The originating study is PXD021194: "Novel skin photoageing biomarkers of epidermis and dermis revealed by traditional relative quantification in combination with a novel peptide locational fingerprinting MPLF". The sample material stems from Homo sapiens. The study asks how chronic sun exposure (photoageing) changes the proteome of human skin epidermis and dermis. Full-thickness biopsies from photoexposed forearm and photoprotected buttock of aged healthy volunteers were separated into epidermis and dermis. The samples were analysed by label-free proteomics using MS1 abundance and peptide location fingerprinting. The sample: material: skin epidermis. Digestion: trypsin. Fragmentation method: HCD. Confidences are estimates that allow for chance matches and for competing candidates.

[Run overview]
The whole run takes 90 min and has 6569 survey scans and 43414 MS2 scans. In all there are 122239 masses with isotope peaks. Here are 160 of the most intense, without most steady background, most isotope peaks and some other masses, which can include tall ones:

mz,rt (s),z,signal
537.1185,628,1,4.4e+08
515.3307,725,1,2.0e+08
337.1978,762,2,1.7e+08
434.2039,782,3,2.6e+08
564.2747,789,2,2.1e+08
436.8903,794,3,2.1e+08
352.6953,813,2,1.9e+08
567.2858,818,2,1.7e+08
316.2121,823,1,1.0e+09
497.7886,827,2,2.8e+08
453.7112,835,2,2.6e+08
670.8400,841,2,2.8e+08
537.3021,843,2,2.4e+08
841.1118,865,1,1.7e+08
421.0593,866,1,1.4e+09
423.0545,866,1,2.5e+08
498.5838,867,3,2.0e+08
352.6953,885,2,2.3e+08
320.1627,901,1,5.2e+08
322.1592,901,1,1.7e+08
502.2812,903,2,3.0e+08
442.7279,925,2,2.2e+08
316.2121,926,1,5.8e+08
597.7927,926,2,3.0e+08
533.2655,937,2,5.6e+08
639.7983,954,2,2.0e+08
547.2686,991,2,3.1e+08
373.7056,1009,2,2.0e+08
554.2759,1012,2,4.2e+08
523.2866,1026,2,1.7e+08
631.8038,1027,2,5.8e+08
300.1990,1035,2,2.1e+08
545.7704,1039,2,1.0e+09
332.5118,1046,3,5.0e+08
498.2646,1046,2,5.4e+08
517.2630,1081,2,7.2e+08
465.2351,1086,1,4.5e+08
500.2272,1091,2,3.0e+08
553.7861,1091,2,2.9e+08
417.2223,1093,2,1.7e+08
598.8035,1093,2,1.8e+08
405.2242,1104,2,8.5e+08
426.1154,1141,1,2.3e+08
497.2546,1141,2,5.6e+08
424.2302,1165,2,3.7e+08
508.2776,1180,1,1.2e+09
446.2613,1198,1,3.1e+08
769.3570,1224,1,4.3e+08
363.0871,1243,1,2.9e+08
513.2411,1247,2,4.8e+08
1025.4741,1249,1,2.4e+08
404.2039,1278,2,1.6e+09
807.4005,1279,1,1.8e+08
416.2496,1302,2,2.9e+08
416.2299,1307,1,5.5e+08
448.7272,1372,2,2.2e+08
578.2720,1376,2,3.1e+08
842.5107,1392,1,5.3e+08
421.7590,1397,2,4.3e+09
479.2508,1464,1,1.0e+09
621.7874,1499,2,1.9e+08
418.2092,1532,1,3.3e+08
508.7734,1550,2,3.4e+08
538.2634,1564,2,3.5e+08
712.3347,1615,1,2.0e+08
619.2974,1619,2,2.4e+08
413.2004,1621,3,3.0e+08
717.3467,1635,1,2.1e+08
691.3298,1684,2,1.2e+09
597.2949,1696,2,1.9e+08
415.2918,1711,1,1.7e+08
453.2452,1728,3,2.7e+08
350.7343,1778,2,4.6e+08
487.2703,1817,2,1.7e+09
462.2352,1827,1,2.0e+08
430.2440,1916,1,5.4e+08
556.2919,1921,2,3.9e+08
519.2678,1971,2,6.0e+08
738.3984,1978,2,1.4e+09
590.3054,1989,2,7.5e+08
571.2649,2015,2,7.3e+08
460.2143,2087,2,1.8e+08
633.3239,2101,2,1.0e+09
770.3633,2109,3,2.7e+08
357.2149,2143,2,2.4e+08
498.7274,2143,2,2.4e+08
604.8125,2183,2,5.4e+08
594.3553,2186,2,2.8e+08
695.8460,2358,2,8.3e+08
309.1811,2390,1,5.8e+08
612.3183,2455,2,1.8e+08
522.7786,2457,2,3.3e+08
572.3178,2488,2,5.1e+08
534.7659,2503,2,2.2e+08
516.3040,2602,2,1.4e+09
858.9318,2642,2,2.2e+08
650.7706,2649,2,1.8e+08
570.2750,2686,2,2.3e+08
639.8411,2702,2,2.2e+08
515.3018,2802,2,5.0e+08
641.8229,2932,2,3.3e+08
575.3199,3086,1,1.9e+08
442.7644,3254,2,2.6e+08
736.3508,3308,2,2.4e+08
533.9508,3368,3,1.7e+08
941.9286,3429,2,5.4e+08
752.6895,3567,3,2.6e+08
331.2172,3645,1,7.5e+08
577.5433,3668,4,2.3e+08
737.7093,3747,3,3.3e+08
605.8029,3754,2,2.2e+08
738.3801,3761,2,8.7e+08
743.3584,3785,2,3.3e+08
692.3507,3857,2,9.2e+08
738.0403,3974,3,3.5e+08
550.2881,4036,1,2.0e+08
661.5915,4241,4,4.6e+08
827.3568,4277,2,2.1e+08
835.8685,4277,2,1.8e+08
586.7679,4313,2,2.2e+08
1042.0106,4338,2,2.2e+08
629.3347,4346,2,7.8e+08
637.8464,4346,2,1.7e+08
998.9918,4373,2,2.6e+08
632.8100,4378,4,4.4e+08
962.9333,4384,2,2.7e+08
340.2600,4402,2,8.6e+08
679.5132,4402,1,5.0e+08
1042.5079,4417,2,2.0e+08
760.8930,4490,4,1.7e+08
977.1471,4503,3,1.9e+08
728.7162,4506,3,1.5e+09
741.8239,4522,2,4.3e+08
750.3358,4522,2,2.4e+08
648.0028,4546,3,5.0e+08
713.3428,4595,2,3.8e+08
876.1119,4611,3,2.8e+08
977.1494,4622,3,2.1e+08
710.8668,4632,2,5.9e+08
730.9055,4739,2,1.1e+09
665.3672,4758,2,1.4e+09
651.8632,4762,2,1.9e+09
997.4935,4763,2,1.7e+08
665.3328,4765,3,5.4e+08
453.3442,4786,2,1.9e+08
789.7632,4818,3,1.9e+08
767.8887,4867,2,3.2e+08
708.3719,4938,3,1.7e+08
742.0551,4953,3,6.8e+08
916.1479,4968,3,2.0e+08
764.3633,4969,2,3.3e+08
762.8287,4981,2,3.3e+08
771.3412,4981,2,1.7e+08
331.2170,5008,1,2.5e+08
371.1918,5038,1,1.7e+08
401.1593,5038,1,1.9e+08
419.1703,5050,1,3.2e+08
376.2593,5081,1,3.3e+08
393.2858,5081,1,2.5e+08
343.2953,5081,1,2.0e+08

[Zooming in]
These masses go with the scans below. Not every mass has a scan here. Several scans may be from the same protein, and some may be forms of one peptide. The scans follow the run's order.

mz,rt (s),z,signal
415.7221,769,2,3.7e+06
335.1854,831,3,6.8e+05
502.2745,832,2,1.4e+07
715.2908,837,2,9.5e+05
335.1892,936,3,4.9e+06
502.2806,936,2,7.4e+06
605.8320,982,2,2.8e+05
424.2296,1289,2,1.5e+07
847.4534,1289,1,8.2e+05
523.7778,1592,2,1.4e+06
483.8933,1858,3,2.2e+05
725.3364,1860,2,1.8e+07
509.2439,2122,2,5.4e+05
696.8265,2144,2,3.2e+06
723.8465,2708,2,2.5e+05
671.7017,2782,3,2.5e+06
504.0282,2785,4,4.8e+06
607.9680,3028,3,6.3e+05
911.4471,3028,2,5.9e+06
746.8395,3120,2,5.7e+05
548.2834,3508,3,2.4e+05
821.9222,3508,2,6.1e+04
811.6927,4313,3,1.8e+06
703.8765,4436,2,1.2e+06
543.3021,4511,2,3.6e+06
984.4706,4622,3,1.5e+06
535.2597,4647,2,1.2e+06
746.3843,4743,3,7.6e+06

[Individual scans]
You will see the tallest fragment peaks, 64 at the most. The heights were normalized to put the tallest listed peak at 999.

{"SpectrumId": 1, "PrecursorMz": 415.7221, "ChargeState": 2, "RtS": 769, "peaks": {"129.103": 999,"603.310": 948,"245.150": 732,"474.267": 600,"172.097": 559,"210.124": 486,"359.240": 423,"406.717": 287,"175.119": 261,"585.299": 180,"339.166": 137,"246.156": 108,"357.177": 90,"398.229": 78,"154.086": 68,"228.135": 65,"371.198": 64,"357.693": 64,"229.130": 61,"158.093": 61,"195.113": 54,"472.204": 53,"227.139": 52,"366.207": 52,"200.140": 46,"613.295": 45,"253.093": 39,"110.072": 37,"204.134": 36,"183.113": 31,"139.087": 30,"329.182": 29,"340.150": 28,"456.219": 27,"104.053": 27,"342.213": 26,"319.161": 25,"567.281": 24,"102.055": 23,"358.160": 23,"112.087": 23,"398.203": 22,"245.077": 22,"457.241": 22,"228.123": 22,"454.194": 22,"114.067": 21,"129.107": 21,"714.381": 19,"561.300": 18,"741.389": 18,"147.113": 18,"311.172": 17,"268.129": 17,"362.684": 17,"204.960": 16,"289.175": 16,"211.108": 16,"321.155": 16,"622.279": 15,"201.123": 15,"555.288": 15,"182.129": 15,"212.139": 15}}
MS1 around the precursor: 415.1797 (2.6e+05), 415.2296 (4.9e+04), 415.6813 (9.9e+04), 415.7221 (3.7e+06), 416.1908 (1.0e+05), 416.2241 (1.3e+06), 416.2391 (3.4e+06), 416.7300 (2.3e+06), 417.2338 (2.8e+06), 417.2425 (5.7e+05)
Identified fragments: 102.055 -> Imm-E, 112.087 -> Imm-R-NH3, 158.093 -> y1-NH3+, 175.119 -> y1+, 200.140 -> a2+, 210.124 -> b2-H2O+, 211.108 -> b2-NH3+, 228.135 -> b2+, 229.130 -> y2-NH3+, 246.156 -> y2+, 329.182 -> a3+, 339.166 -> b3-H2O+, 340.150 -> b3-NH3+, 357.177 -> b3+, 357.693 -> y6-NH3++, 358.160 -> int. EVE, 366.207 -> y6++, 406.717 -> precursor-H2O++, 457.241 -> y4-NH3+, 474.267 -> y4+, 567.281 -> b5-H2O+, 603.310 -> y5+, 714.381 -> y6-NH3+
Peptide: (+27.99)-AKEVEAR
How sure: likely

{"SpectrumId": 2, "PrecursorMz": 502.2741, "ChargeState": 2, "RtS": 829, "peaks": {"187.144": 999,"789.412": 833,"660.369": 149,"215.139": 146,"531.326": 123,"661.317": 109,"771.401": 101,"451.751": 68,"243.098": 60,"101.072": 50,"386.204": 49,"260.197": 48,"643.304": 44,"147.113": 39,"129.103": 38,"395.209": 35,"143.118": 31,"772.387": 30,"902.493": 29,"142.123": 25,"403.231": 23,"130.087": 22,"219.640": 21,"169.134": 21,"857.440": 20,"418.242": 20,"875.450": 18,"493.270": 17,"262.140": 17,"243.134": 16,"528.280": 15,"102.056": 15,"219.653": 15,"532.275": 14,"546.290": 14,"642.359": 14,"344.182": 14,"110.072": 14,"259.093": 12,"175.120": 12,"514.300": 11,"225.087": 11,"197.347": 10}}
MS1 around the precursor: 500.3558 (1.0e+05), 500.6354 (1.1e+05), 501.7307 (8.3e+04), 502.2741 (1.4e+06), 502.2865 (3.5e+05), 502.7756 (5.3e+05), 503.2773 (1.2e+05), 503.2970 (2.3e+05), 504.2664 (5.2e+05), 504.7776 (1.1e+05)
Identified fragments: 102.056 -> Imm-E, 129.103 -> y1-H2O+, 130.087 -> y1-NH3+, 147.113 -> y1+, 187.144 -> a2+, 215.139 -> b2+, 243.134 -> int. IE, 259.093 -> int. EE, 262.140 -> y2+, 344.182 -> b3+, 386.204 -> y6-H2O++, 395.209 -> y6++, 418.242 -> y3+, 451.751 -> y7++, 493.270 -> precursor-H2O++, 514.300 -> y4-NH3+, 528.280 -> int. EELR, 531.326 -> y4+, 642.359 -> y5-H2O+, 660.369 -> y5+, 771.401 -> y6-H2O+, 772.387 -> y6-NH3+, 789.412 -> y6+, 857.440 -> b7+, 902.493 -> y7+
Peptide: TIEELRDK
How sure: confident

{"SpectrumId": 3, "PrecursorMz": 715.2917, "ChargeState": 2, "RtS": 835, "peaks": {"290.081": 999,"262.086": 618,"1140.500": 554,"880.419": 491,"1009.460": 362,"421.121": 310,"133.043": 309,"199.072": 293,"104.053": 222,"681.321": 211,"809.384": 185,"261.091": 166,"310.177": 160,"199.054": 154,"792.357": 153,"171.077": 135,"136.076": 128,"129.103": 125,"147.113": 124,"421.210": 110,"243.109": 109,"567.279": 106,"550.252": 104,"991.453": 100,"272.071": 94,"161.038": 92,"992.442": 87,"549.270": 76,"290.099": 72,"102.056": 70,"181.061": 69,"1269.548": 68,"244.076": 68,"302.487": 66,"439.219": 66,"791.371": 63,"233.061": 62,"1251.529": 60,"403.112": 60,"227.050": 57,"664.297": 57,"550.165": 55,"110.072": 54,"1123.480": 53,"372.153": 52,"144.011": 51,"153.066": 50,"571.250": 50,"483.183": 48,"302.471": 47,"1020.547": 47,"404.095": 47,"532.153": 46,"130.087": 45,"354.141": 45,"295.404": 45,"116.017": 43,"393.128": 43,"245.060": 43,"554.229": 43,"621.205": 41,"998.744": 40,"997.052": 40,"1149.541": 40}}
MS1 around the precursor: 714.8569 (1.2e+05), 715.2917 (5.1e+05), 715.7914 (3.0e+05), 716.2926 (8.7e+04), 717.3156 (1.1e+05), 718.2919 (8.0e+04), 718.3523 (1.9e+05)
Identified fragments: 102.056 -> Imm-E, 104.053 -> Imm-M, 129.103 -> y1-H2O+, 130.087 -> y1-NH3+, 133.043 -> a1+, 136.076 -> Imm-Y, 147.113 -> y1+, 243.109 -> int. QN, 261.091 -> int. EM, 262.086 -> a2+, 272.071 -> b2-H2O+, 290.081 -> b2+, 310.177 -> y2+, 354.141 -> int. NQE-H2O, 372.153 -> int. NQE, 393.128 -> a3+, 403.112 -> b3-H2O+, 421.121 -> b3+, 421.210 -> y3-H2O+, 439.219 -> y3+, 532.153 -> b4-H2O+, 549.270 -> y4-H2O+, 550.165 -> b4+, 550.252 -> y4-NH3+, 567.279 -> y4+, 621.205 -> b5+, 664.297 -> y5-NH3+, 681.321 -> y5+, 791.371 -> y6-H2O+, 792.357 -> y6-NH3+, 809.384 -> y6+, 880.419 -> y7+, 991.453 -> y8-H2O+, 992.442 -> y8-NH3+, 1009.460 -> y8+, 1123.480 -> y9-NH3+, 1140.500 -> y9+, 1251.529 -> y10-H2O+, 1269.548 -> y10+
Peptide: C(+57.02)EMEAQNQEYK
How sure: confident

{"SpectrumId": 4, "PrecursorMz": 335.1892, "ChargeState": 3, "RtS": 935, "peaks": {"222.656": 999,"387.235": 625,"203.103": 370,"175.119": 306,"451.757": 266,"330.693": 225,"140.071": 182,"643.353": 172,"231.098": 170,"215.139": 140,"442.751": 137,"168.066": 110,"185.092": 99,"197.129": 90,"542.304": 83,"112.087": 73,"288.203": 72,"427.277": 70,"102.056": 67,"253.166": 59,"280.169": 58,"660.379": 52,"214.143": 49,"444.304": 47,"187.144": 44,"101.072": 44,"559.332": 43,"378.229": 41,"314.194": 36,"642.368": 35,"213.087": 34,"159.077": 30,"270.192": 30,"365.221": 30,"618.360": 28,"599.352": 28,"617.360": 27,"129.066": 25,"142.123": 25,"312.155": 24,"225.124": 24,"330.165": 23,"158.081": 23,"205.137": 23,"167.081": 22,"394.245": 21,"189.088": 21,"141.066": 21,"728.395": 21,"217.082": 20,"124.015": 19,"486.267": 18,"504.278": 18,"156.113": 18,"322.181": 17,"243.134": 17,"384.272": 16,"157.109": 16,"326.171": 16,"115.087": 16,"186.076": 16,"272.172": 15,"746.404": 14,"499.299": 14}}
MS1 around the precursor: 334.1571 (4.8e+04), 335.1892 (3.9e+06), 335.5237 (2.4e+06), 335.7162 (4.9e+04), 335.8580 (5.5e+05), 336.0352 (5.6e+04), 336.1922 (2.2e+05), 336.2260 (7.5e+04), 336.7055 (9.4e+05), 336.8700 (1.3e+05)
Identified fragments: 102.056 -> Imm-E, 112.087 -> Imm-R-NH3, 157.109 -> y1-H2O+, 175.119 -> y1+, 187.144 -> int. IT-CO, 189.088 -> int. TD-CO, 197.129 -> int. IT-H2O, 203.103 -> a2+, 213.087 -> b2-H2O+, 214.143 -> y3-NH3++, 215.139 -> int. IT, 217.082 -> int. TD, 222.656 -> y3++, 225.124 -> int. EI-H2O, 231.098 -> b2+, 243.134 -> int. EI, 270.192 -> int. LR, 280.169 -> y4++, 312.155 -> int. ITD-H2O, 314.194 -> y2-NH3+, 322.181 -> y5-NH3++, 326.171 -> b3-H2O+, 330.165 -> int. ITD, 330.693 -> y5++, 378.229 -> y6-H2O++, 387.235 -> y6++, 427.277 -> y3-NH3+, 442.751 -> y7-H2O++, 444.304 -> y3+, 451.757 -> y7++, 486.267 -> int. TDLR, 542.304 -> y4-NH3+, 559.332 -> y4+, 642.368 -> y5-H2O+, 643.353 -> y5-NH3+, 660.379 -> y5+
Peptide: TEITDLRR
How sure: confident

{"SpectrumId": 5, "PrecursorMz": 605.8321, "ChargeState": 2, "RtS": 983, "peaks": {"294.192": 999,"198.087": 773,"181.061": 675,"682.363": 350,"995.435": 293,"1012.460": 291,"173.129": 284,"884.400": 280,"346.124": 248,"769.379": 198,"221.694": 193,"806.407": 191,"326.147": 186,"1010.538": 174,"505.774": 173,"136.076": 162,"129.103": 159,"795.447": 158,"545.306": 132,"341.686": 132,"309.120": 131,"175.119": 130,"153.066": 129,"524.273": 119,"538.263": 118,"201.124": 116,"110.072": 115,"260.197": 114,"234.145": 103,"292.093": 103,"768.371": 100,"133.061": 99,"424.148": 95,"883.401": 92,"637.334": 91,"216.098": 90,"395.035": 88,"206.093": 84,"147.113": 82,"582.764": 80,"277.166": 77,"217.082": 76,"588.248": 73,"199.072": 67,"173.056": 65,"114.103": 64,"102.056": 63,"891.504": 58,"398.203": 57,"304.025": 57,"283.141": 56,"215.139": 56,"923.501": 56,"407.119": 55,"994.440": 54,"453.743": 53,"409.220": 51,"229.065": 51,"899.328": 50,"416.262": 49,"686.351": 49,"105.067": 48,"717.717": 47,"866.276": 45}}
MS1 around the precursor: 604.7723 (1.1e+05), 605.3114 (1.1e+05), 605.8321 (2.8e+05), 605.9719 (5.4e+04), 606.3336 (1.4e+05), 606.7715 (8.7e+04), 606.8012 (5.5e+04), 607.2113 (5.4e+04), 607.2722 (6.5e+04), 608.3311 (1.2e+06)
Identified fragments: 102.056 -> Imm-E, 110.072 -> Imm-H, 173.129 -> a2+, 175.119 -> y1+, 201.124 -> b2+, 341.686 -> y6++, 398.203 -> b7++, 416.262 -> y4+, 453.743 -> y8-NH3++, 505.774 -> y9++, 545.306 -> y5+, 682.363 -> y6+, 795.447 -> y7+, 923.501 -> y8+, 1010.538 -> y9+
Peptide: SLSQIHEAAVR
How sure: probable

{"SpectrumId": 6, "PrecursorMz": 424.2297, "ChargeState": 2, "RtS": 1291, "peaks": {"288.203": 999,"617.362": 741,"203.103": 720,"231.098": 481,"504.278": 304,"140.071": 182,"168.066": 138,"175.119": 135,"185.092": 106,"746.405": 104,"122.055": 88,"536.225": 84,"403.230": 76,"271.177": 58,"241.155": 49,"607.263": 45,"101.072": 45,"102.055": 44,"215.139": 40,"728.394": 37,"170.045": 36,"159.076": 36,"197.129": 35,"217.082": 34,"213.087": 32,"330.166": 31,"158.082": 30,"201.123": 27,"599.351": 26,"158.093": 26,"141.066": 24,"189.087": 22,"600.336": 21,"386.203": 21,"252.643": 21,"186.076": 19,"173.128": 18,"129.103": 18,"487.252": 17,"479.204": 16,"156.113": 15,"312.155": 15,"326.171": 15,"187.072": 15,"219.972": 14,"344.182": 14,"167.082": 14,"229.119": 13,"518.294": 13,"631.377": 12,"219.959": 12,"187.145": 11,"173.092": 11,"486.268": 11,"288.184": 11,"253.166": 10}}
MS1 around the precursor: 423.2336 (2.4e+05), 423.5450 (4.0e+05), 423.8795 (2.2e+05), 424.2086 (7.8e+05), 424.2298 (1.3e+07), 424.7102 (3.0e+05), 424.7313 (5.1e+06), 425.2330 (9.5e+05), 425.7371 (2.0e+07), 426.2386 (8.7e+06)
Against scan 4, the neutral mass is about 156.10 Da lighter. The peaks in common include scan 4's b2+ and y1+. Moved by the same mass, divided by the ion's charge: that scan's y3+ to 288.203 (y2+ here), y4+ to 403.230 (y3+ here), y5+ to 504.278 (y4+ here), y5++ to 252.643 (y4++ here).
Identified fragments: 102.055 -> Imm-E, 158.093 -> y1-NH3+, 175.119 -> y1+, 187.145 -> int. IT-CO, 189.087 -> int. TD-CO, 197.129 -> int. IT-H2O, 201.123 -> int. DL-CO, 203.103 -> a2+, 213.087 -> b2-H2O+, 215.139 -> int. IT, 217.082 -> int. TD, 229.119 -> int. DL, 231.098 -> b2+, 252.643 -> y4++, 271.177 -> y2-NH3+, 288.203 -> y2+, 312.155 -> int. ITD-H2O, 326.171 -> b3-H2O+, 330.166 -> int. ITD, 344.182 -> b3+, 386.203 -> y3-NH3+, 403.230 -> y3+, 486.268 -> y4-H2O+, 487.252 -> y4-NH3+, 504.278 -> y4+, 599.351 -> y5-H2O+, 600.336 -> y5-NH3+, 617.362 -> y5+, 728.394 -> y6-H2O+, 746.405 -> y6+
Peptide: TEITDLR
How sure: confident

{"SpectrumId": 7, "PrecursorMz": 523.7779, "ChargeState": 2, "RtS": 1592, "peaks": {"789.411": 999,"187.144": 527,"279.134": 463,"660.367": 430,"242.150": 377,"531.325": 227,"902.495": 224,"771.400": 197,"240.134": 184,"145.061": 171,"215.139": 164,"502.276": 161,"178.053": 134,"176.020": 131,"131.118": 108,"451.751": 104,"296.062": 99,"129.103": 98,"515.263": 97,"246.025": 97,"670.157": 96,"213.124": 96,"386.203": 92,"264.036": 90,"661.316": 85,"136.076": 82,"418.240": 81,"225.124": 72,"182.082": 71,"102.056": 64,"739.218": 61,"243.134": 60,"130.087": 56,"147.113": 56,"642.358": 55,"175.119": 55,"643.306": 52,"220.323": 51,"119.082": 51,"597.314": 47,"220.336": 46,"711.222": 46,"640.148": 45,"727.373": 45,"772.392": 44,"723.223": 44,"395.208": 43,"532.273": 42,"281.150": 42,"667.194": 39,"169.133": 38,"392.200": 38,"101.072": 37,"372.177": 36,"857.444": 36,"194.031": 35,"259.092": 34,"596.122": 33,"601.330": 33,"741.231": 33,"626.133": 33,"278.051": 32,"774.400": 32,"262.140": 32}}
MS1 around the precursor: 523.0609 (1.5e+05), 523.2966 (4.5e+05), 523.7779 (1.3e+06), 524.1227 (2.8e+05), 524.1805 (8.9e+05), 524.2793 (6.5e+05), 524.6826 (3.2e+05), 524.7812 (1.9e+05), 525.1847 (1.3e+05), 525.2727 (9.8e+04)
Compared with scan 2, this peptide measures about 43.01 Da heavier. The peaks in common include scan 2's y2+, y3+, y4+, y5+, y6+, y6++, y7+ and y7++.
Identified fragments: 102.056 -> Imm-E, 129.103 -> y1-H2O+, 130.087 -> y1-NH3+, 145.061 -> b1+, 147.113 -> y1+, 215.139 -> int. IE-CO, 225.124 -> int. IE-H2O, 240.134 -> b2-H2O+, 243.134 -> int. IE, 259.092 -> int. EE, 262.140 -> y2+, 372.177 -> int. IEE, 386.203 -> y6-H2O++, 395.208 -> y6++, 418.240 -> y3+, 451.751 -> y7++, 515.263 -> precursor-NH3++, 531.325 -> y4+, 642.358 -> y5-H2O+, 660.367 -> y5+, 771.400 -> y6-H2O+, 789.411 -> y6+, 902.495 -> y7+
Peptide: (+43.01)-TIEELRDK
How sure: probable

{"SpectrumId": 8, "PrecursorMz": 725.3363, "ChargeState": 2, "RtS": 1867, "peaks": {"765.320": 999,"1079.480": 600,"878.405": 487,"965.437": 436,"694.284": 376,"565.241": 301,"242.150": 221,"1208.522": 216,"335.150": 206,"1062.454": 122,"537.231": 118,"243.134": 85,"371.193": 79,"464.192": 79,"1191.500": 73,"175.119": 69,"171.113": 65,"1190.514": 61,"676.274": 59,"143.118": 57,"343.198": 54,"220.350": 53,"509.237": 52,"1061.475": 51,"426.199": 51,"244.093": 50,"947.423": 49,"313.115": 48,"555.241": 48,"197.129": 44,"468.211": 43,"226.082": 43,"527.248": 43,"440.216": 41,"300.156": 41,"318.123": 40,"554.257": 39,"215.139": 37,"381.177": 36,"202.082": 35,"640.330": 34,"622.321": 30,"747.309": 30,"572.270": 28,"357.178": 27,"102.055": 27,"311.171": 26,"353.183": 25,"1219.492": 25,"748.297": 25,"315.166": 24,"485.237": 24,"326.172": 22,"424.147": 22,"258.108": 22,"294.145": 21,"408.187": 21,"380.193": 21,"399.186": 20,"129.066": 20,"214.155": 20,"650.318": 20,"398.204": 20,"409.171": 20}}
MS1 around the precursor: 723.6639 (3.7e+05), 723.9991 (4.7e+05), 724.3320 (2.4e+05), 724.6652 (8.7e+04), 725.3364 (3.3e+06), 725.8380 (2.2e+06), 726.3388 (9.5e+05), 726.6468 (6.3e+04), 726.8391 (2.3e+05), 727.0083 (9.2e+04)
Identified fragments: 102.055 -> Imm-E, 129.066 -> b2+, 143.118 -> int. GL-CO, 171.113 -> int. GL, 175.119 -> y1+, 202.082 -> int. NS, 214.155 -> a3+, 215.139 -> int. LE-CO, 226.082 -> int. EN-H2O, 242.150 -> b3+, 243.134 -> int. LE, 244.093 -> int. EN, 300.156 -> int. GLE, 315.166 -> int. NSL, 318.123 -> y2-NH3+, 335.150 -> y2+, 343.198 -> a4+, 353.183 -> b4-H2O+, 357.178 -> int. LEN, 371.193 -> b4+, 464.192 -> y3+, 468.211 -> b5-NH3+, 485.237 -> b5+, 554.257 -> b6-H2O+, 555.241 -> b6-NH3+, 565.241 -> y4+, 572.270 -> b6+, 676.274 -> y5-H2O+, 694.284 -> y5+, 747.309 -> y6-H2O+, 748.297 -> y6-NH3+, 765.320 -> y6+, 878.405 -> y7+, 947.423 -> y8-H2O+, 965.437 -> y8+, 1061.475 -> y9-H2O+, 1062.454 -> y9-NH3+, 1079.480 -> y9+, 1190.514 -> y10-H2O+, 1191.500 -> y10-NH3+, 1208.522 -> y10+
Peptide: AGLENSLAETEC(+57.02)R
How sure: confident

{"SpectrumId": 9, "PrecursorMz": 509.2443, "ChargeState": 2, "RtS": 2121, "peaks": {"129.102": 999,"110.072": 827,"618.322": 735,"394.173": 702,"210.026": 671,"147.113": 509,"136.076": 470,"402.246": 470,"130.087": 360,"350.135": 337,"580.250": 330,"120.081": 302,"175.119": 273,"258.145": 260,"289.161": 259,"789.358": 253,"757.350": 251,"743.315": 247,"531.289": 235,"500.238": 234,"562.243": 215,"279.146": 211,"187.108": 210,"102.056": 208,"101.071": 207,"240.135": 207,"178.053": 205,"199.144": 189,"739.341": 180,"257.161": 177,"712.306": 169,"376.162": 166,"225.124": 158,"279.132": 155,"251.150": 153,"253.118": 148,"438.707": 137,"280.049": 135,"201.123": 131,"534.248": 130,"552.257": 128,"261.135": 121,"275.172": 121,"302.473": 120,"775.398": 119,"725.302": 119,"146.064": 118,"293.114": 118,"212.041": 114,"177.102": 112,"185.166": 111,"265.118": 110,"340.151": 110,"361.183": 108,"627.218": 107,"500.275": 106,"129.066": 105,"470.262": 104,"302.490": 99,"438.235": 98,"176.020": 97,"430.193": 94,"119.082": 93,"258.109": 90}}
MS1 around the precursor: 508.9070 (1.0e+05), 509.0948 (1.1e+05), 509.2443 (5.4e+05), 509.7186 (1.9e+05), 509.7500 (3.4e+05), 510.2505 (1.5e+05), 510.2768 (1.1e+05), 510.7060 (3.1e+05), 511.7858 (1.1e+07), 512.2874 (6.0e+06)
Identified fragments: 101.071 -> Imm-Q, 110.072 -> Imm-H, 129.102 -> y1-H2O+, 130.087 -> y1-NH3+, 136.076 -> Imm-Y, 147.113 -> y1+, 251.150 -> a2+, 257.161 -> y2-H2O+, 258.145 -> y2-NH3+, 261.135 -> b2-H2O+, 275.172 -> y2+, 279.146 -> b2+, 376.162 -> b3-H2O+, 394.173 -> b3+, 430.193 -> y6-NH3++, 438.235 -> y3+, 438.707 -> y6++, 500.238 -> precursor-H2O++, 552.257 -> a4+, 562.243 -> b4-H2O+, 580.250 -> b4+, 725.302 -> b5-H2O+, 739.341 -> y5+, 743.315 -> b5+
Peptide: (+27.99)-IHDWYQK
How sure: probable

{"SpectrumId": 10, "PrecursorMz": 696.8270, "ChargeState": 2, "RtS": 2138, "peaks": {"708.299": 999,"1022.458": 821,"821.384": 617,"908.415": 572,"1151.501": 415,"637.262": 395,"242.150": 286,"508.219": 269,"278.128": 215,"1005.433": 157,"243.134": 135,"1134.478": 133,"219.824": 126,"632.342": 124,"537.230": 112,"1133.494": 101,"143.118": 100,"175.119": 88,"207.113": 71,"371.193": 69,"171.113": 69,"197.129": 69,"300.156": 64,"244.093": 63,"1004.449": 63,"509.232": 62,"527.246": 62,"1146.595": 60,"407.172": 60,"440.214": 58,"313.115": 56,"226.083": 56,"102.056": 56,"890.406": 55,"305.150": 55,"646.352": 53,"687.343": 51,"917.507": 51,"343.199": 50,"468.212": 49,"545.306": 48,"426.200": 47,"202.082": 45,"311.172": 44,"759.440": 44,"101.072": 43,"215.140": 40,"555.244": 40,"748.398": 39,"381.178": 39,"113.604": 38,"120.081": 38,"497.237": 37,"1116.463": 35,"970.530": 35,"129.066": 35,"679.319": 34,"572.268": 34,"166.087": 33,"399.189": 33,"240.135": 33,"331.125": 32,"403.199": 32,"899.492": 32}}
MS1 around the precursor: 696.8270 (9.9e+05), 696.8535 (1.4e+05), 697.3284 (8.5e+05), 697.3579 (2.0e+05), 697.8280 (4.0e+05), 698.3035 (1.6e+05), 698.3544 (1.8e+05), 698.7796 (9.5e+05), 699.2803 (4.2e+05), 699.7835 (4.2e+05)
Against scan 8, the neutral mass is about 57.02 Da lighter. Shared peaks include scan 8's b2+, b3+, b4+, b6+ and y1+. Moved by the same mass: scan 8's y2+ to 278.128, y3+ to 407.172, y4+ to 508.219, y5+ to 637.262, y6+ to 708.299.
Identified fragments: 101.072 -> a2+, 102.056 -> Imm-E, 129.066 -> b2+, 143.118 -> int. GL-CO, 171.113 -> int. GL, 175.119 -> y1+, 202.082 -> int. NS, 215.140 -> int. LE-CO, 226.083 -> int. EN-H2O, 242.150 -> b3+, 243.134 -> int. LE, 244.093 -> int. EN, 278.128 -> y2+, 300.156 -> int. GLE, 313.115 -> int. ENS-H2O, 331.125 -> int. ENS, 343.199 -> a4+, 371.193 -> b4+, 407.172 -> y3+, 468.212 -> b5-NH3+, 508.219 -> y4+, 555.244 -> b6-NH3+, 572.268 -> b6+, 637.262 -> y5+, 708.299 -> y6+, 821.384 -> y7+, 890.406 -> y8-H2O+, 908.415 -> y8+, 1004.449 -> y9-H2O+, 1005.433 -> y9-NH3+, 1022.458 -> y9+, 1133.494 -> y10-H2O+, 1134.478 -> y10-NH3+, 1151.501 -> y10+
Peptide: AGLENSLAETECR
How sure: confident

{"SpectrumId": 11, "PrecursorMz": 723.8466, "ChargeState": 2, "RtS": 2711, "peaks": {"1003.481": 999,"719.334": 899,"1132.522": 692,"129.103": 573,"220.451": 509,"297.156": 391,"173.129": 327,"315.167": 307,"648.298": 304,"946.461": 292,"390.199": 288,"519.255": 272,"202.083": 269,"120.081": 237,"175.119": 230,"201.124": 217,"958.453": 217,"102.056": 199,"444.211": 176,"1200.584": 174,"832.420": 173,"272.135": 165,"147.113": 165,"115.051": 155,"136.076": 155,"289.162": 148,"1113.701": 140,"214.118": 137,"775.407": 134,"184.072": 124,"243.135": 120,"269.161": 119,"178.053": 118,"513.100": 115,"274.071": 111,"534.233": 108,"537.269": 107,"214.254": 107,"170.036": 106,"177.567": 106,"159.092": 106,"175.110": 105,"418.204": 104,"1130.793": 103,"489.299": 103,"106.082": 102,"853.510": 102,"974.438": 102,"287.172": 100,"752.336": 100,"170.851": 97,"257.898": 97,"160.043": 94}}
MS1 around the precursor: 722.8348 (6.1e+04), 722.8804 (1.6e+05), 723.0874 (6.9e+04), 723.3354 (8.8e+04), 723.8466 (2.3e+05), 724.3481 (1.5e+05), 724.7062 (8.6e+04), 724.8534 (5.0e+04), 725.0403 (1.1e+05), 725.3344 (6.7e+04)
Identified fragments: 102.056 -> Imm-E, 115.051 -> b1+, 173.129 -> int. SL-CO, 175.119 -> y1+, 184.072 -> b2-H2O+, 201.124 -> int. SL, 202.083 -> b2+, 243.135 -> int. LE, 272.135 -> y2-NH3+, 287.172 -> a3+, 289.162 -> y2+, 297.156 -> b3-H2O+, 315.167 -> b3+, 418.204 -> y3+, 444.211 -> b4+, 519.255 -> y4+, 648.298 -> y5+, 719.334 -> y6+, 832.420 -> y7+, 946.461 -> y8+, 1003.481 -> y9+, 1132.522 -> y10+
Peptide: (+43.01)-ASLEGNLAETENR
How sure: probable

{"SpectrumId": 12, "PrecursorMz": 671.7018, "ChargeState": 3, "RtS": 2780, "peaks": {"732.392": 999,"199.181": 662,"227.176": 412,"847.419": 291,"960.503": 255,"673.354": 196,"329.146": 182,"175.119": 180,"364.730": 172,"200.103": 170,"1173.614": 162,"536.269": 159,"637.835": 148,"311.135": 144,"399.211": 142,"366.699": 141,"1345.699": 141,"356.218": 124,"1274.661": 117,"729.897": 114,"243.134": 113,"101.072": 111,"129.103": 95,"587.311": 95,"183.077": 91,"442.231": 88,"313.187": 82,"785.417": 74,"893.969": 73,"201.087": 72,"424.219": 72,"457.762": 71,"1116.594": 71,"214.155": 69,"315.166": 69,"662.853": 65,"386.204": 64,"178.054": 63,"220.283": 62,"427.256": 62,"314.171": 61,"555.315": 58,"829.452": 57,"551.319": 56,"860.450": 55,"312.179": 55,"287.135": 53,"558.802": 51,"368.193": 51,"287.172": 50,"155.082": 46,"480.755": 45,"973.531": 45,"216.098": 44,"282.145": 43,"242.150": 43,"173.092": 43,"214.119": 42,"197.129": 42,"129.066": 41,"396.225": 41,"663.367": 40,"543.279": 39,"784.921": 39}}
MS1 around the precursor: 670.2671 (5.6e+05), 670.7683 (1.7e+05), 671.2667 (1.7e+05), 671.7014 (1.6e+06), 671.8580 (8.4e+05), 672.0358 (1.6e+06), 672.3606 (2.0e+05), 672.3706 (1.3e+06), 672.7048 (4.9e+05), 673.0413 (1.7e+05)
Identified fragments: 101.072 -> Imm-Q, 155.082 -> int. AT-H2O, 173.092 -> int. AT, 175.119 -> y1+, 183.077 -> int. EA-H2O, 197.129 -> int. PV, 199.181 -> a2+, 200.103 -> int. AQ, 201.087 -> int. EA, 214.119 -> int. GGV, 214.155 -> int. QI-CO, 216.098 -> int. TGG, 227.176 -> b2+, 242.150 -> int. QI, 243.134 -> int. LE, 287.135 -> int. ATGG, 311.135 -> int. EAQ-H2O, 312.179 -> y2+, 313.187 -> int. AQI, 314.171 -> int. LEA, 315.166 -> int. TGGV, 329.146 -> int. EAQ, 356.218 -> b3+, 366.699 -> y6++, 399.211 -> y3+, 427.256 -> b4+, 442.231 -> int. LEAQ, 480.755 -> y8++, 536.269 -> y4+, 555.315 -> b5+, 558.802 -> y10++, 587.311 -> y11++, 637.835 -> y12++, 673.354 -> y13++, 729.897 -> y14++, 732.392 -> y6+, 784.921 -> y15-H2O++, 785.417 -> y15-NH3++, 847.419 -> y7+, 893.969 -> y17++, 960.503 -> y8+, 1116.594 -> y10+, 1173.614 -> y11+, 1274.661 -> y12+, 1345.699 -> y13+
Peptide: LLEAQIATGGVIDPVHSHR
How sure: confident

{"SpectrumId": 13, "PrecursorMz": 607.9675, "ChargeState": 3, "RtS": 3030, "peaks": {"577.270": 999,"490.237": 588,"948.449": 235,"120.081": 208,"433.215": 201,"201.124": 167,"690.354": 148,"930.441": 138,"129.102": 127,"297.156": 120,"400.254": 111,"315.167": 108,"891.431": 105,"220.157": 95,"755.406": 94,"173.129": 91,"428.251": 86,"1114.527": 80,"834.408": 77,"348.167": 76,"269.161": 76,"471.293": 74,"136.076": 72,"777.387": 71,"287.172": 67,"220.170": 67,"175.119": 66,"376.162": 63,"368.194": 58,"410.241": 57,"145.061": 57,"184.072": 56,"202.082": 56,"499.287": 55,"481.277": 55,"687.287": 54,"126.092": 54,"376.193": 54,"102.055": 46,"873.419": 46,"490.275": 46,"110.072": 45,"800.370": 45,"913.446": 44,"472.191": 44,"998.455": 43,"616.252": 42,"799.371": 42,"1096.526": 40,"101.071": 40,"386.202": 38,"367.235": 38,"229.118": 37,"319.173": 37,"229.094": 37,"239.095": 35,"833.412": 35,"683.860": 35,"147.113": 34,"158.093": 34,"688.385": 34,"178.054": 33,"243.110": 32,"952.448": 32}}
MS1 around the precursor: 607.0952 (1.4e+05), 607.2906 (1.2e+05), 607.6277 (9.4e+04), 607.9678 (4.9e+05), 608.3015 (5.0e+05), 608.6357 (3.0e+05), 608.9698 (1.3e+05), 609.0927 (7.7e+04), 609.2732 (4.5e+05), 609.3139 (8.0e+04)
Identified fragments: 120.081 -> Imm-F, 145.061 -> int. GS, 158.093 -> y1-NH3+, 173.129 -> int. SL-CO, 175.119 -> y1+, 184.072 -> b3-H2O+, 201.124 -> int. SL, 202.082 -> b3+, 229.094 -> int. GGGG, 243.110 -> int. AGGG, 287.172 -> a4+, 297.156 -> b4-H2O+, 315.167 -> b4+, 319.173 -> y3+, 376.193 -> y4+, 400.254 -> a5+, 410.241 -> b5-H2O+, 428.251 -> b5+, 433.215 -> y5+, 471.293 -> a6+, 481.277 -> b6-H2O+, 490.237 -> y6+, 499.287 -> b6+, 577.270 -> y7+, 690.354 -> y8+, 777.387 -> y9+, 834.408 -> y10+, 873.419 -> y11-H2O+, 891.431 -> y11+, 913.446 -> b12-H2O+, 930.441 -> y12-H2O+, 948.449 -> y12+, 1114.527 -> b15-H2O+
Peptide: GGSLLAGGGGFGGGSLSGGGGSR
How sure: confident

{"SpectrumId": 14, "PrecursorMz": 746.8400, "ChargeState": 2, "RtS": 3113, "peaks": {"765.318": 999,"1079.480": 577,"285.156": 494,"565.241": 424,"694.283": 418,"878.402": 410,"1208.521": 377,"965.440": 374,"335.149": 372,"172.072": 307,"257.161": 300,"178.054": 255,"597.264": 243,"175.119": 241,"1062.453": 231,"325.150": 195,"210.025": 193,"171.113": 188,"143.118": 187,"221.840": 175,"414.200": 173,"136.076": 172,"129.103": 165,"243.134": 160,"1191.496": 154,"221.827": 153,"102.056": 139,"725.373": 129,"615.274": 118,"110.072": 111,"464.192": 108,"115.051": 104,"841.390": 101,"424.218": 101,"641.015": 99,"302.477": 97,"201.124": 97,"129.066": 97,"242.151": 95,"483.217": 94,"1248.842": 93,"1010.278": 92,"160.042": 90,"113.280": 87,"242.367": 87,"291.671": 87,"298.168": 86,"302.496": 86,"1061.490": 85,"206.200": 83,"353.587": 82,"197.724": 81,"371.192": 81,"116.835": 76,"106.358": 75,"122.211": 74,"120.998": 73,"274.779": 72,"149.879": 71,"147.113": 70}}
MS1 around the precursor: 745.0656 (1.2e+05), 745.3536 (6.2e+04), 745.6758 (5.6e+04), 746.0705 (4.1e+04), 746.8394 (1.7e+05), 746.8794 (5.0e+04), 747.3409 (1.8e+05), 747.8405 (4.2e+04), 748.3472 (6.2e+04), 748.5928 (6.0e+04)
Against scan 8, this peptide measures about 43.01 Da heavier. The peaks in common include scan 8's y3+, y4+, y5+, y6+, y7+, y8+, y9+ and y10+. Shifted by that mass: that scan's b2+ to 172.072, b3+ to 285.156, b4+ to 414.200, b6+ to 615.274.
Identified fragments: 102.056 -> Imm-E, 115.051 -> b1+, 143.118 -> int. GL-CO, 171.113 -> int. GL, 172.072 -> b2+, 175.119 -> y1+, 201.124 -> int. SL, 243.134 -> int. LE, 257.161 -> a3+, 285.156 -> b3+, 335.149 -> y2+, 414.200 -> b4+, 464.192 -> y3+, 483.217 -> y8++, 565.241 -> y4+, 597.264 -> b6-H2O+, 615.274 -> b6+, 694.283 -> y5+, 765.318 -> y6+, 878.402 -> y7+, 965.440 -> y8+, 1062.453 -> y9-NH3+, 1079.480 -> y9+, 1191.496 -> y10-NH3+, 1208.521 -> y10+
Peptide: (+43.01)-AGLENSLAETEC(+57.02)R
How sure: probable

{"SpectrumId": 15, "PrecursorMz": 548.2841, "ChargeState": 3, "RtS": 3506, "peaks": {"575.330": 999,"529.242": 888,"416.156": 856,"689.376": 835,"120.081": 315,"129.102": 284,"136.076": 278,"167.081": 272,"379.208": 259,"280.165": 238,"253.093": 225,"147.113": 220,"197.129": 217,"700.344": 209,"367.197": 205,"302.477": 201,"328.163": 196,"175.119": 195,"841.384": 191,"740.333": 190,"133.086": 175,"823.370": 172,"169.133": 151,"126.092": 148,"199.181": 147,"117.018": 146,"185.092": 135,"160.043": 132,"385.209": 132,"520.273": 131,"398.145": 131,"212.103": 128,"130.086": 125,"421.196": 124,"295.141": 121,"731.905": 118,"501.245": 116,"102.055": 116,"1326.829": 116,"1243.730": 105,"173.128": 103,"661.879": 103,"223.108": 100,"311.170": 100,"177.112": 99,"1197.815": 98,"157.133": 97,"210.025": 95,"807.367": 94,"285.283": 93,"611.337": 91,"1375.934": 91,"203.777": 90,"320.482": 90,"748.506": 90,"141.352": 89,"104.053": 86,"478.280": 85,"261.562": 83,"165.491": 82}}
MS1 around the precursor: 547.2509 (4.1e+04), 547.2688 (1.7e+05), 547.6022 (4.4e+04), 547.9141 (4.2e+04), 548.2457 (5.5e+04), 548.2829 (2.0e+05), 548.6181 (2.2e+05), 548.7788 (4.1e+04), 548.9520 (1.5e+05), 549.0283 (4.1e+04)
Identified fragments: 120.081 -> Imm-F, 136.076 -> Imm-Y, 169.133 -> int. PV-CO, 175.119 -> y1+, 197.129 -> int. PV, 212.103 -> int. PN, 253.093 -> b2+, 311.170 -> int. NPV, 379.208 -> y3+, 398.145 -> b3-H2O+, 416.156 -> b3+, 421.196 -> b7++, 478.280 -> y4+, 501.245 -> a4+, 529.242 -> b4+, 575.330 -> y5+, 689.376 -> y6+, 740.333 -> b6+, 823.370 -> b7-H2O+, 841.384 -> b7+
Peptide: DHYIPNTLNPVFGR
How sure: confident

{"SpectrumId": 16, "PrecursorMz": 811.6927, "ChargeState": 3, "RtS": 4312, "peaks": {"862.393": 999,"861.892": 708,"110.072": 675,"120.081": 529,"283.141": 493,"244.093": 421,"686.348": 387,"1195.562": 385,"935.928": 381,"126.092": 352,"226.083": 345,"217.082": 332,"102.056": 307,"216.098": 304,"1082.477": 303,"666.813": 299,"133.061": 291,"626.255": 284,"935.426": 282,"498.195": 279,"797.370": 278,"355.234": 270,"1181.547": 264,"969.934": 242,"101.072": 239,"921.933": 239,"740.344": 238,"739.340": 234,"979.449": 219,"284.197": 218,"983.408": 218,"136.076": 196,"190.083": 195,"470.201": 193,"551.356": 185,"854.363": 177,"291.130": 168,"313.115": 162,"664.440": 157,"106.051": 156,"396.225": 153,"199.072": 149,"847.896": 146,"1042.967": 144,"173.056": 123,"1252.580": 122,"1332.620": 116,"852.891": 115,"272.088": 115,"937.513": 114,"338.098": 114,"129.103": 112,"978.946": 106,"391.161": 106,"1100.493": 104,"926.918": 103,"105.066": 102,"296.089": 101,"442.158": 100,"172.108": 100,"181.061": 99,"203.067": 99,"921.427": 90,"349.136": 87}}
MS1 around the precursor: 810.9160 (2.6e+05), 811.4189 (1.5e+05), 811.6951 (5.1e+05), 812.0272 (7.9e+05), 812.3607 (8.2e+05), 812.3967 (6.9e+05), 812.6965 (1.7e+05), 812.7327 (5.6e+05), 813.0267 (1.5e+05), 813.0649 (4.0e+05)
Identified fragments: 101.072 -> Imm-Q, 102.056 -> Imm-E, 106.051 -> y1+, 110.072 -> Imm-H, 120.081 -> Imm-F, 203.067 -> b2+, 216.098 -> int. SQ, 217.082 -> y2-H2O+, 226.083 -> int. NE-H2O, 244.093 -> int. NE, 272.088 -> b3-H2O+, 349.136 -> y3+, 391.161 -> int. FNE, 470.201 -> a5+, 498.195 -> b5+, 626.255 -> b6+, 666.813 -> b12++, 739.340 -> b7+, 740.344 -> b13++, 797.370 -> b14++, 852.891 -> b15-H2O++, 854.363 -> b8+, 861.892 -> b15++, 862.393 -> b15++ 13C, 926.918 -> b16-NH3++, 935.426 -> b16++, 935.928 -> b16++ 13C, 969.934 -> b17-H2O++, 978.946 -> b17++, 979.449 -> b17++ 13C, 983.408 -> b9+, 1042.967 -> b18++, 1082.477 -> b10+, 1195.562 -> b11+, 1332.620 -> b12+
Peptide: SDSAHQIDEVLHFNEFSQNES
How sure: confident

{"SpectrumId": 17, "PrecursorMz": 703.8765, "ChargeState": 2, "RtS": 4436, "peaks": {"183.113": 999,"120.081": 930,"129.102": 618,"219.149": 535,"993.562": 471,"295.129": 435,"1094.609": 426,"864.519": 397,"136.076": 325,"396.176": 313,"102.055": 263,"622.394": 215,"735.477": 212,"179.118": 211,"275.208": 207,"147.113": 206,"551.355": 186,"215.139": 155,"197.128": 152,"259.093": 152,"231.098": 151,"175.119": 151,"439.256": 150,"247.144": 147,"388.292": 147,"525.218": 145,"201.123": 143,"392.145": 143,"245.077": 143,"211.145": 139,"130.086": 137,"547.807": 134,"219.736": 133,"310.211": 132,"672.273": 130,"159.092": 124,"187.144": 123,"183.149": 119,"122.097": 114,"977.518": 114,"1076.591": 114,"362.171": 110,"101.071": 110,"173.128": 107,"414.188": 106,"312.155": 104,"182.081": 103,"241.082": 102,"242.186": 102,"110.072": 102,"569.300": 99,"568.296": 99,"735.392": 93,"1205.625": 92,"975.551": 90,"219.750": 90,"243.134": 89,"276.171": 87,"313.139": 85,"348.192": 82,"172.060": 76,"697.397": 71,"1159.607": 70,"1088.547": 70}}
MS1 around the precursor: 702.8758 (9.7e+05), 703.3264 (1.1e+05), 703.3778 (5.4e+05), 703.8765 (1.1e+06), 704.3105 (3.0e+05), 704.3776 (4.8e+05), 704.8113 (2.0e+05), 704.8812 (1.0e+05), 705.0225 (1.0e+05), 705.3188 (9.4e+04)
Identified fragments: 102.055 -> a1+, 129.102 -> y1-H2O+, 130.086 -> y1-NH3+, 136.076 -> Imm-Y, 147.113 -> y1+, 275.208 -> y2+, 348.192 -> int. LAY, 388.292 -> y3+, 551.355 -> y4+, 622.394 -> y5+, 735.477 -> y6+, 864.519 -> y7+, 975.551 -> y8-H2O+, 993.562 -> y8+
Peptide: EGLNEELAYLKK
How sure: probable

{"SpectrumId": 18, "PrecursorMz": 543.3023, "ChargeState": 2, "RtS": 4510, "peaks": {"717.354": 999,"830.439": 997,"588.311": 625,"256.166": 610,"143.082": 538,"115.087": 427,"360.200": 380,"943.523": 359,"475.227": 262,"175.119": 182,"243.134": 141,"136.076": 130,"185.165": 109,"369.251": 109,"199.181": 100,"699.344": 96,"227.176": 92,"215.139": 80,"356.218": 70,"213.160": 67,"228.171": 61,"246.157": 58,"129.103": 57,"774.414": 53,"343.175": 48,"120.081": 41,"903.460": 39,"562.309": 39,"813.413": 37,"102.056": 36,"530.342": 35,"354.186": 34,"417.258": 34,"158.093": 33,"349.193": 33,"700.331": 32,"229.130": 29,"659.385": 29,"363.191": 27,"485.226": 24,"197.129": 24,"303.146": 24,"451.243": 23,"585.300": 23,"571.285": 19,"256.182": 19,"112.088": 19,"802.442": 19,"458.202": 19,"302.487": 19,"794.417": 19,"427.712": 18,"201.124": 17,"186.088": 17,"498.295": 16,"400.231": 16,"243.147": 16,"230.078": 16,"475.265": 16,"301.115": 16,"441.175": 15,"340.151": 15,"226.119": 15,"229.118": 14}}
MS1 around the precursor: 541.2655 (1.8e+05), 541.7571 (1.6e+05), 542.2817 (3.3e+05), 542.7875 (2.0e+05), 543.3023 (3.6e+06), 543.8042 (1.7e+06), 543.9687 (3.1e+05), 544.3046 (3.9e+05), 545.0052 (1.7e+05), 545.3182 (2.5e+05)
Identified fragments: 102.056 -> Imm-E, 112.088 -> Imm-R-NH3, 115.087 -> a1+, 143.082 -> b1+, 158.093 -> y1-NH3+, 175.119 -> y1+, 186.088 -> int. NA, 199.181 -> int. IL-CO, 201.124 -> int. ID-CO, 215.139 -> int. LE-CO, 227.176 -> int. IL, 228.171 -> a2+, 229.118 -> int. ID, 229.130 -> y2-NH3+, 230.078 -> int. DN, 243.134 -> int. LE, 246.157 -> y2+, 256.166 -> b2+, 301.115 -> int. DNA, 343.175 -> y3-NH3+, 356.218 -> int. ILE, 360.200 -> y3+, 369.251 -> b3+, 458.202 -> y4-NH3+, 475.227 -> y4+, 498.295 -> b4+, 571.285 -> y5-NH3+, 588.311 -> y5+, 699.344 -> y6-H2O+, 700.331 -> y6-NH3+, 717.354 -> y6+, 813.413 -> y7-NH3+, 830.439 -> y7+, 943.523 -> y8+
Peptide: (+43.01)-VILEIDNAR
How sure: probable

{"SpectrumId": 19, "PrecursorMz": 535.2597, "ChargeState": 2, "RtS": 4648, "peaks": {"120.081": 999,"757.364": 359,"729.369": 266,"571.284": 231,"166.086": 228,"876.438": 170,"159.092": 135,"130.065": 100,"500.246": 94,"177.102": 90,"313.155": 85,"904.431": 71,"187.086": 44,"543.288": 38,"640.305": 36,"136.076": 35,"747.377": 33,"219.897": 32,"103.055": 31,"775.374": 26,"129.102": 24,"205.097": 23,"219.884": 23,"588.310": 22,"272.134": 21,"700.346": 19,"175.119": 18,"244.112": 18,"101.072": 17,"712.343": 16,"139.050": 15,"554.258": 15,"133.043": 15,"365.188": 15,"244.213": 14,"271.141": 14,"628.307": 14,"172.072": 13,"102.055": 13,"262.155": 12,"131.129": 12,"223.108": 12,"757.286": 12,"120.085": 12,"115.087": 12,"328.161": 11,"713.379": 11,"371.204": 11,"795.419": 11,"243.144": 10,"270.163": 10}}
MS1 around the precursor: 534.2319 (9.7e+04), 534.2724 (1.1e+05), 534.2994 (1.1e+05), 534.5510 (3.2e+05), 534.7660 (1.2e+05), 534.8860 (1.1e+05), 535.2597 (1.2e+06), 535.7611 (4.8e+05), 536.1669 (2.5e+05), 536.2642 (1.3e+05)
Identified fragments: 102.055 -> Imm-E, 120.081 -> Imm-F, 159.092 -> Imm-W, 166.086 -> y1+, 272.134 -> b2+, 313.155 -> y2+, 371.204 -> b3+, 500.246 -> b4+, 543.288 -> a5+, 554.258 -> b5-NH3+, 571.284 -> b5+, 729.369 -> a6+, 757.364 -> b6+, 876.438 -> a7+, 904.431 -> b7+
Peptide: RDVEAWFF
How sure: confident

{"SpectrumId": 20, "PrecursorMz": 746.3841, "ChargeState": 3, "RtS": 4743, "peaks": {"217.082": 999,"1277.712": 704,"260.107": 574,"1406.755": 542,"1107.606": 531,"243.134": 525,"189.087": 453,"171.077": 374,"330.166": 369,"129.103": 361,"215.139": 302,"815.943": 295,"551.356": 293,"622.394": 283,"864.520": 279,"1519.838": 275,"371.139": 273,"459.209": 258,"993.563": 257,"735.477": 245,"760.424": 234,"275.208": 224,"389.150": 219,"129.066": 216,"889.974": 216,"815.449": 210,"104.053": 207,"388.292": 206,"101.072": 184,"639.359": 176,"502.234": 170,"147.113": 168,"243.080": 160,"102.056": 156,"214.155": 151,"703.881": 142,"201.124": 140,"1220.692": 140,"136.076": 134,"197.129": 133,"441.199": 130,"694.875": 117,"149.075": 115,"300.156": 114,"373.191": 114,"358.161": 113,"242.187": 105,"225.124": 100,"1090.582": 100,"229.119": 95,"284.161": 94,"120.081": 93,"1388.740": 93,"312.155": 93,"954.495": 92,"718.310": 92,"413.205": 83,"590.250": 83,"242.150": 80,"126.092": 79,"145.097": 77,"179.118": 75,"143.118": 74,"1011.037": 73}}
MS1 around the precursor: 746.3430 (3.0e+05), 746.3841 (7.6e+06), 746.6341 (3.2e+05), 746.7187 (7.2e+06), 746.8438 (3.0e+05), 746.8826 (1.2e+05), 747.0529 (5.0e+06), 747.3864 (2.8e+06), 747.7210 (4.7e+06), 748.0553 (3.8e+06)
Compared with scan 17, this peptide measures about 830.39 Da heavier. The peaks in common include scan 17's y1+, y2+, y3+, y4+, y5+, y6+, y7+ and y8+.
Identified fragments: 101.072 -> Imm-Q, 102.056 -> Imm-E, 104.053 -> Imm-M, 129.103 -> y1-H2O+, 136.076 -> Imm-Y, 147.113 -> y1+, 189.087 -> a2+, 201.124 -> int. DL-CO, 214.155 -> int. QI-CO, 215.139 -> int. LE-CO, 217.082 -> b2+, 225.124 -> int. LE-H2O, 229.119 -> int. DL, 242.150 -> int. QI, 242.187 -> int. LK, 243.134 -> int. LE, 260.107 -> int. MQ, 275.208 -> y2+, 300.156 -> int. IEG, 312.155 -> b3-H2O+, 330.166 -> b3+, 358.161 -> int. DLE, 371.139 -> int. EMQ-H2O, 373.191 -> int. MQI, 388.292 -> y3+, 389.150 -> int. EMQ, 441.199 -> b4-H2O+, 459.209 -> b4+, 502.234 -> int. LEMQ, 551.356 -> y4+, 590.250 -> b5+, 622.394 -> y5+, 639.359 -> y11++, 694.875 -> y12-H2O++, 703.881 -> y12++, 718.310 -> b6+, 735.477 -> y6+, 760.424 -> y13++, 815.449 -> y14-H2O++, 815.943 -> y14-NH3++, 864.520 -> y7+, 889.974 -> y15++, 954.495 -> y16++, 993.563 -> y8+, 1011.037 -> y17++, 1090.582 -> y9-NH3+, 1107.606 -> y9+, 1220.692 -> y10+, 1277.712 -> y11+, 1388.740 -> y12-H2O+, 1406.755 -> y12+, 1519.838 -> y13+
Peptide: TDLEMQIEGLNEELAYLKK
How sure: confident

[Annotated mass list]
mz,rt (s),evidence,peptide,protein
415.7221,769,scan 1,(+27.99)-AKEVEAR (uncertain),-
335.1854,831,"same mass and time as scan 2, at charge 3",TIEELRDK,KRT15 (or a close relative)
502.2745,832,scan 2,TIEELRDK,KRT15 (or a close relative)
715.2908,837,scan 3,C(+57.02)EMEAQNQEYK,KRT15 (or a close relative)
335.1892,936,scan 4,TEITDLRR,KRT15 (or a close relative)
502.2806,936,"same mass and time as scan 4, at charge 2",TEITDLRR,KRT15 (or a close relative)
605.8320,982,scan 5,SLSQIHEAAVR,MYOF
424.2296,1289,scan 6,TEITDLR,KRT15 (or a close relative)
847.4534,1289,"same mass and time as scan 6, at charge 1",TEITDLR,KRT15 (or a close relative)
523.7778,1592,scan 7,(+43.01)-TIEELRDK,KRT15 (or a close relative)
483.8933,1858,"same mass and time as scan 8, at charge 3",AGLENSLAETEC(+57.02)R,KRT15 (or a close relative)
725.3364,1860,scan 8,AGLENSLAETEC(+57.02)R,KRT15 (or a close relative)
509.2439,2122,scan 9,(+27.99)-IHDWYQK,KRT15 (or a close relative)
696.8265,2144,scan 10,AGLENSLAETECR,KRT15 (or a close relative)
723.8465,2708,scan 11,(+43.01)-ASLEGNLAETENR,KRT17 (or a close relative)
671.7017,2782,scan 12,LLEAQIATGGVIDPVHSHR,PLEC (or a close relative)
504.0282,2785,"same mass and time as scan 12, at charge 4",LLEAQIATGGVIDPVHSHR,PLEC (or a close relative)
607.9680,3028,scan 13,GGSLLAGGGGFGGGSLSGGGGSR,KRT15 (or a close relative)
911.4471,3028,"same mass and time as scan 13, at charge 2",GGSLLAGGGGFGGGSLSGGGGSR,KRT15 (or a close relative)
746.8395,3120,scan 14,(+43.01)-AGLENSLAETEC(+57.02)R,KRT15 (or a close relative)
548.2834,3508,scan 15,DHYIPNTLNPVFGR,MYOF
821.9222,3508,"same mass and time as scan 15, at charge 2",DHYIPNTLNPVFGR,MYOF
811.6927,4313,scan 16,SDSAHQIDEVLHFNEFSQNES,SERPINB12
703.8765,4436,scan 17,EGLNEELAYLKK,KRT15 (or a close relative)
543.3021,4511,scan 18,(+43.01)-VILEIDNAR,KRT15 (or a close relative)
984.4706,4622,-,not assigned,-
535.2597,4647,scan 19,RDVEAWFF,KRT15 (or a close relative)
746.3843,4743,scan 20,TDLEMQIEGLNEELAYLKK,KRT15 (or a close relative)

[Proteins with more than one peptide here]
- Scans 2, 3, 4, 6, 7, 8, 9, 10, 13, 14, 17, 18, 19 and 20: 11 peptides of Keratin, type I cytoskeletal 15 (KRT15, P19012). These scans cover residues 20-42, 137-143, 159-166, 177-185, 224-242, 291-298, 320-327, 344-356 and 380-390 of its 456 residues. 2 of the peptides could also come from a close relative.
- Scans 5 and 15: 2 peptides of Myoferlin (MYOF, Q9NZM1). These scans cover residues 729-739 and 1591-1604 of its 2061 residues.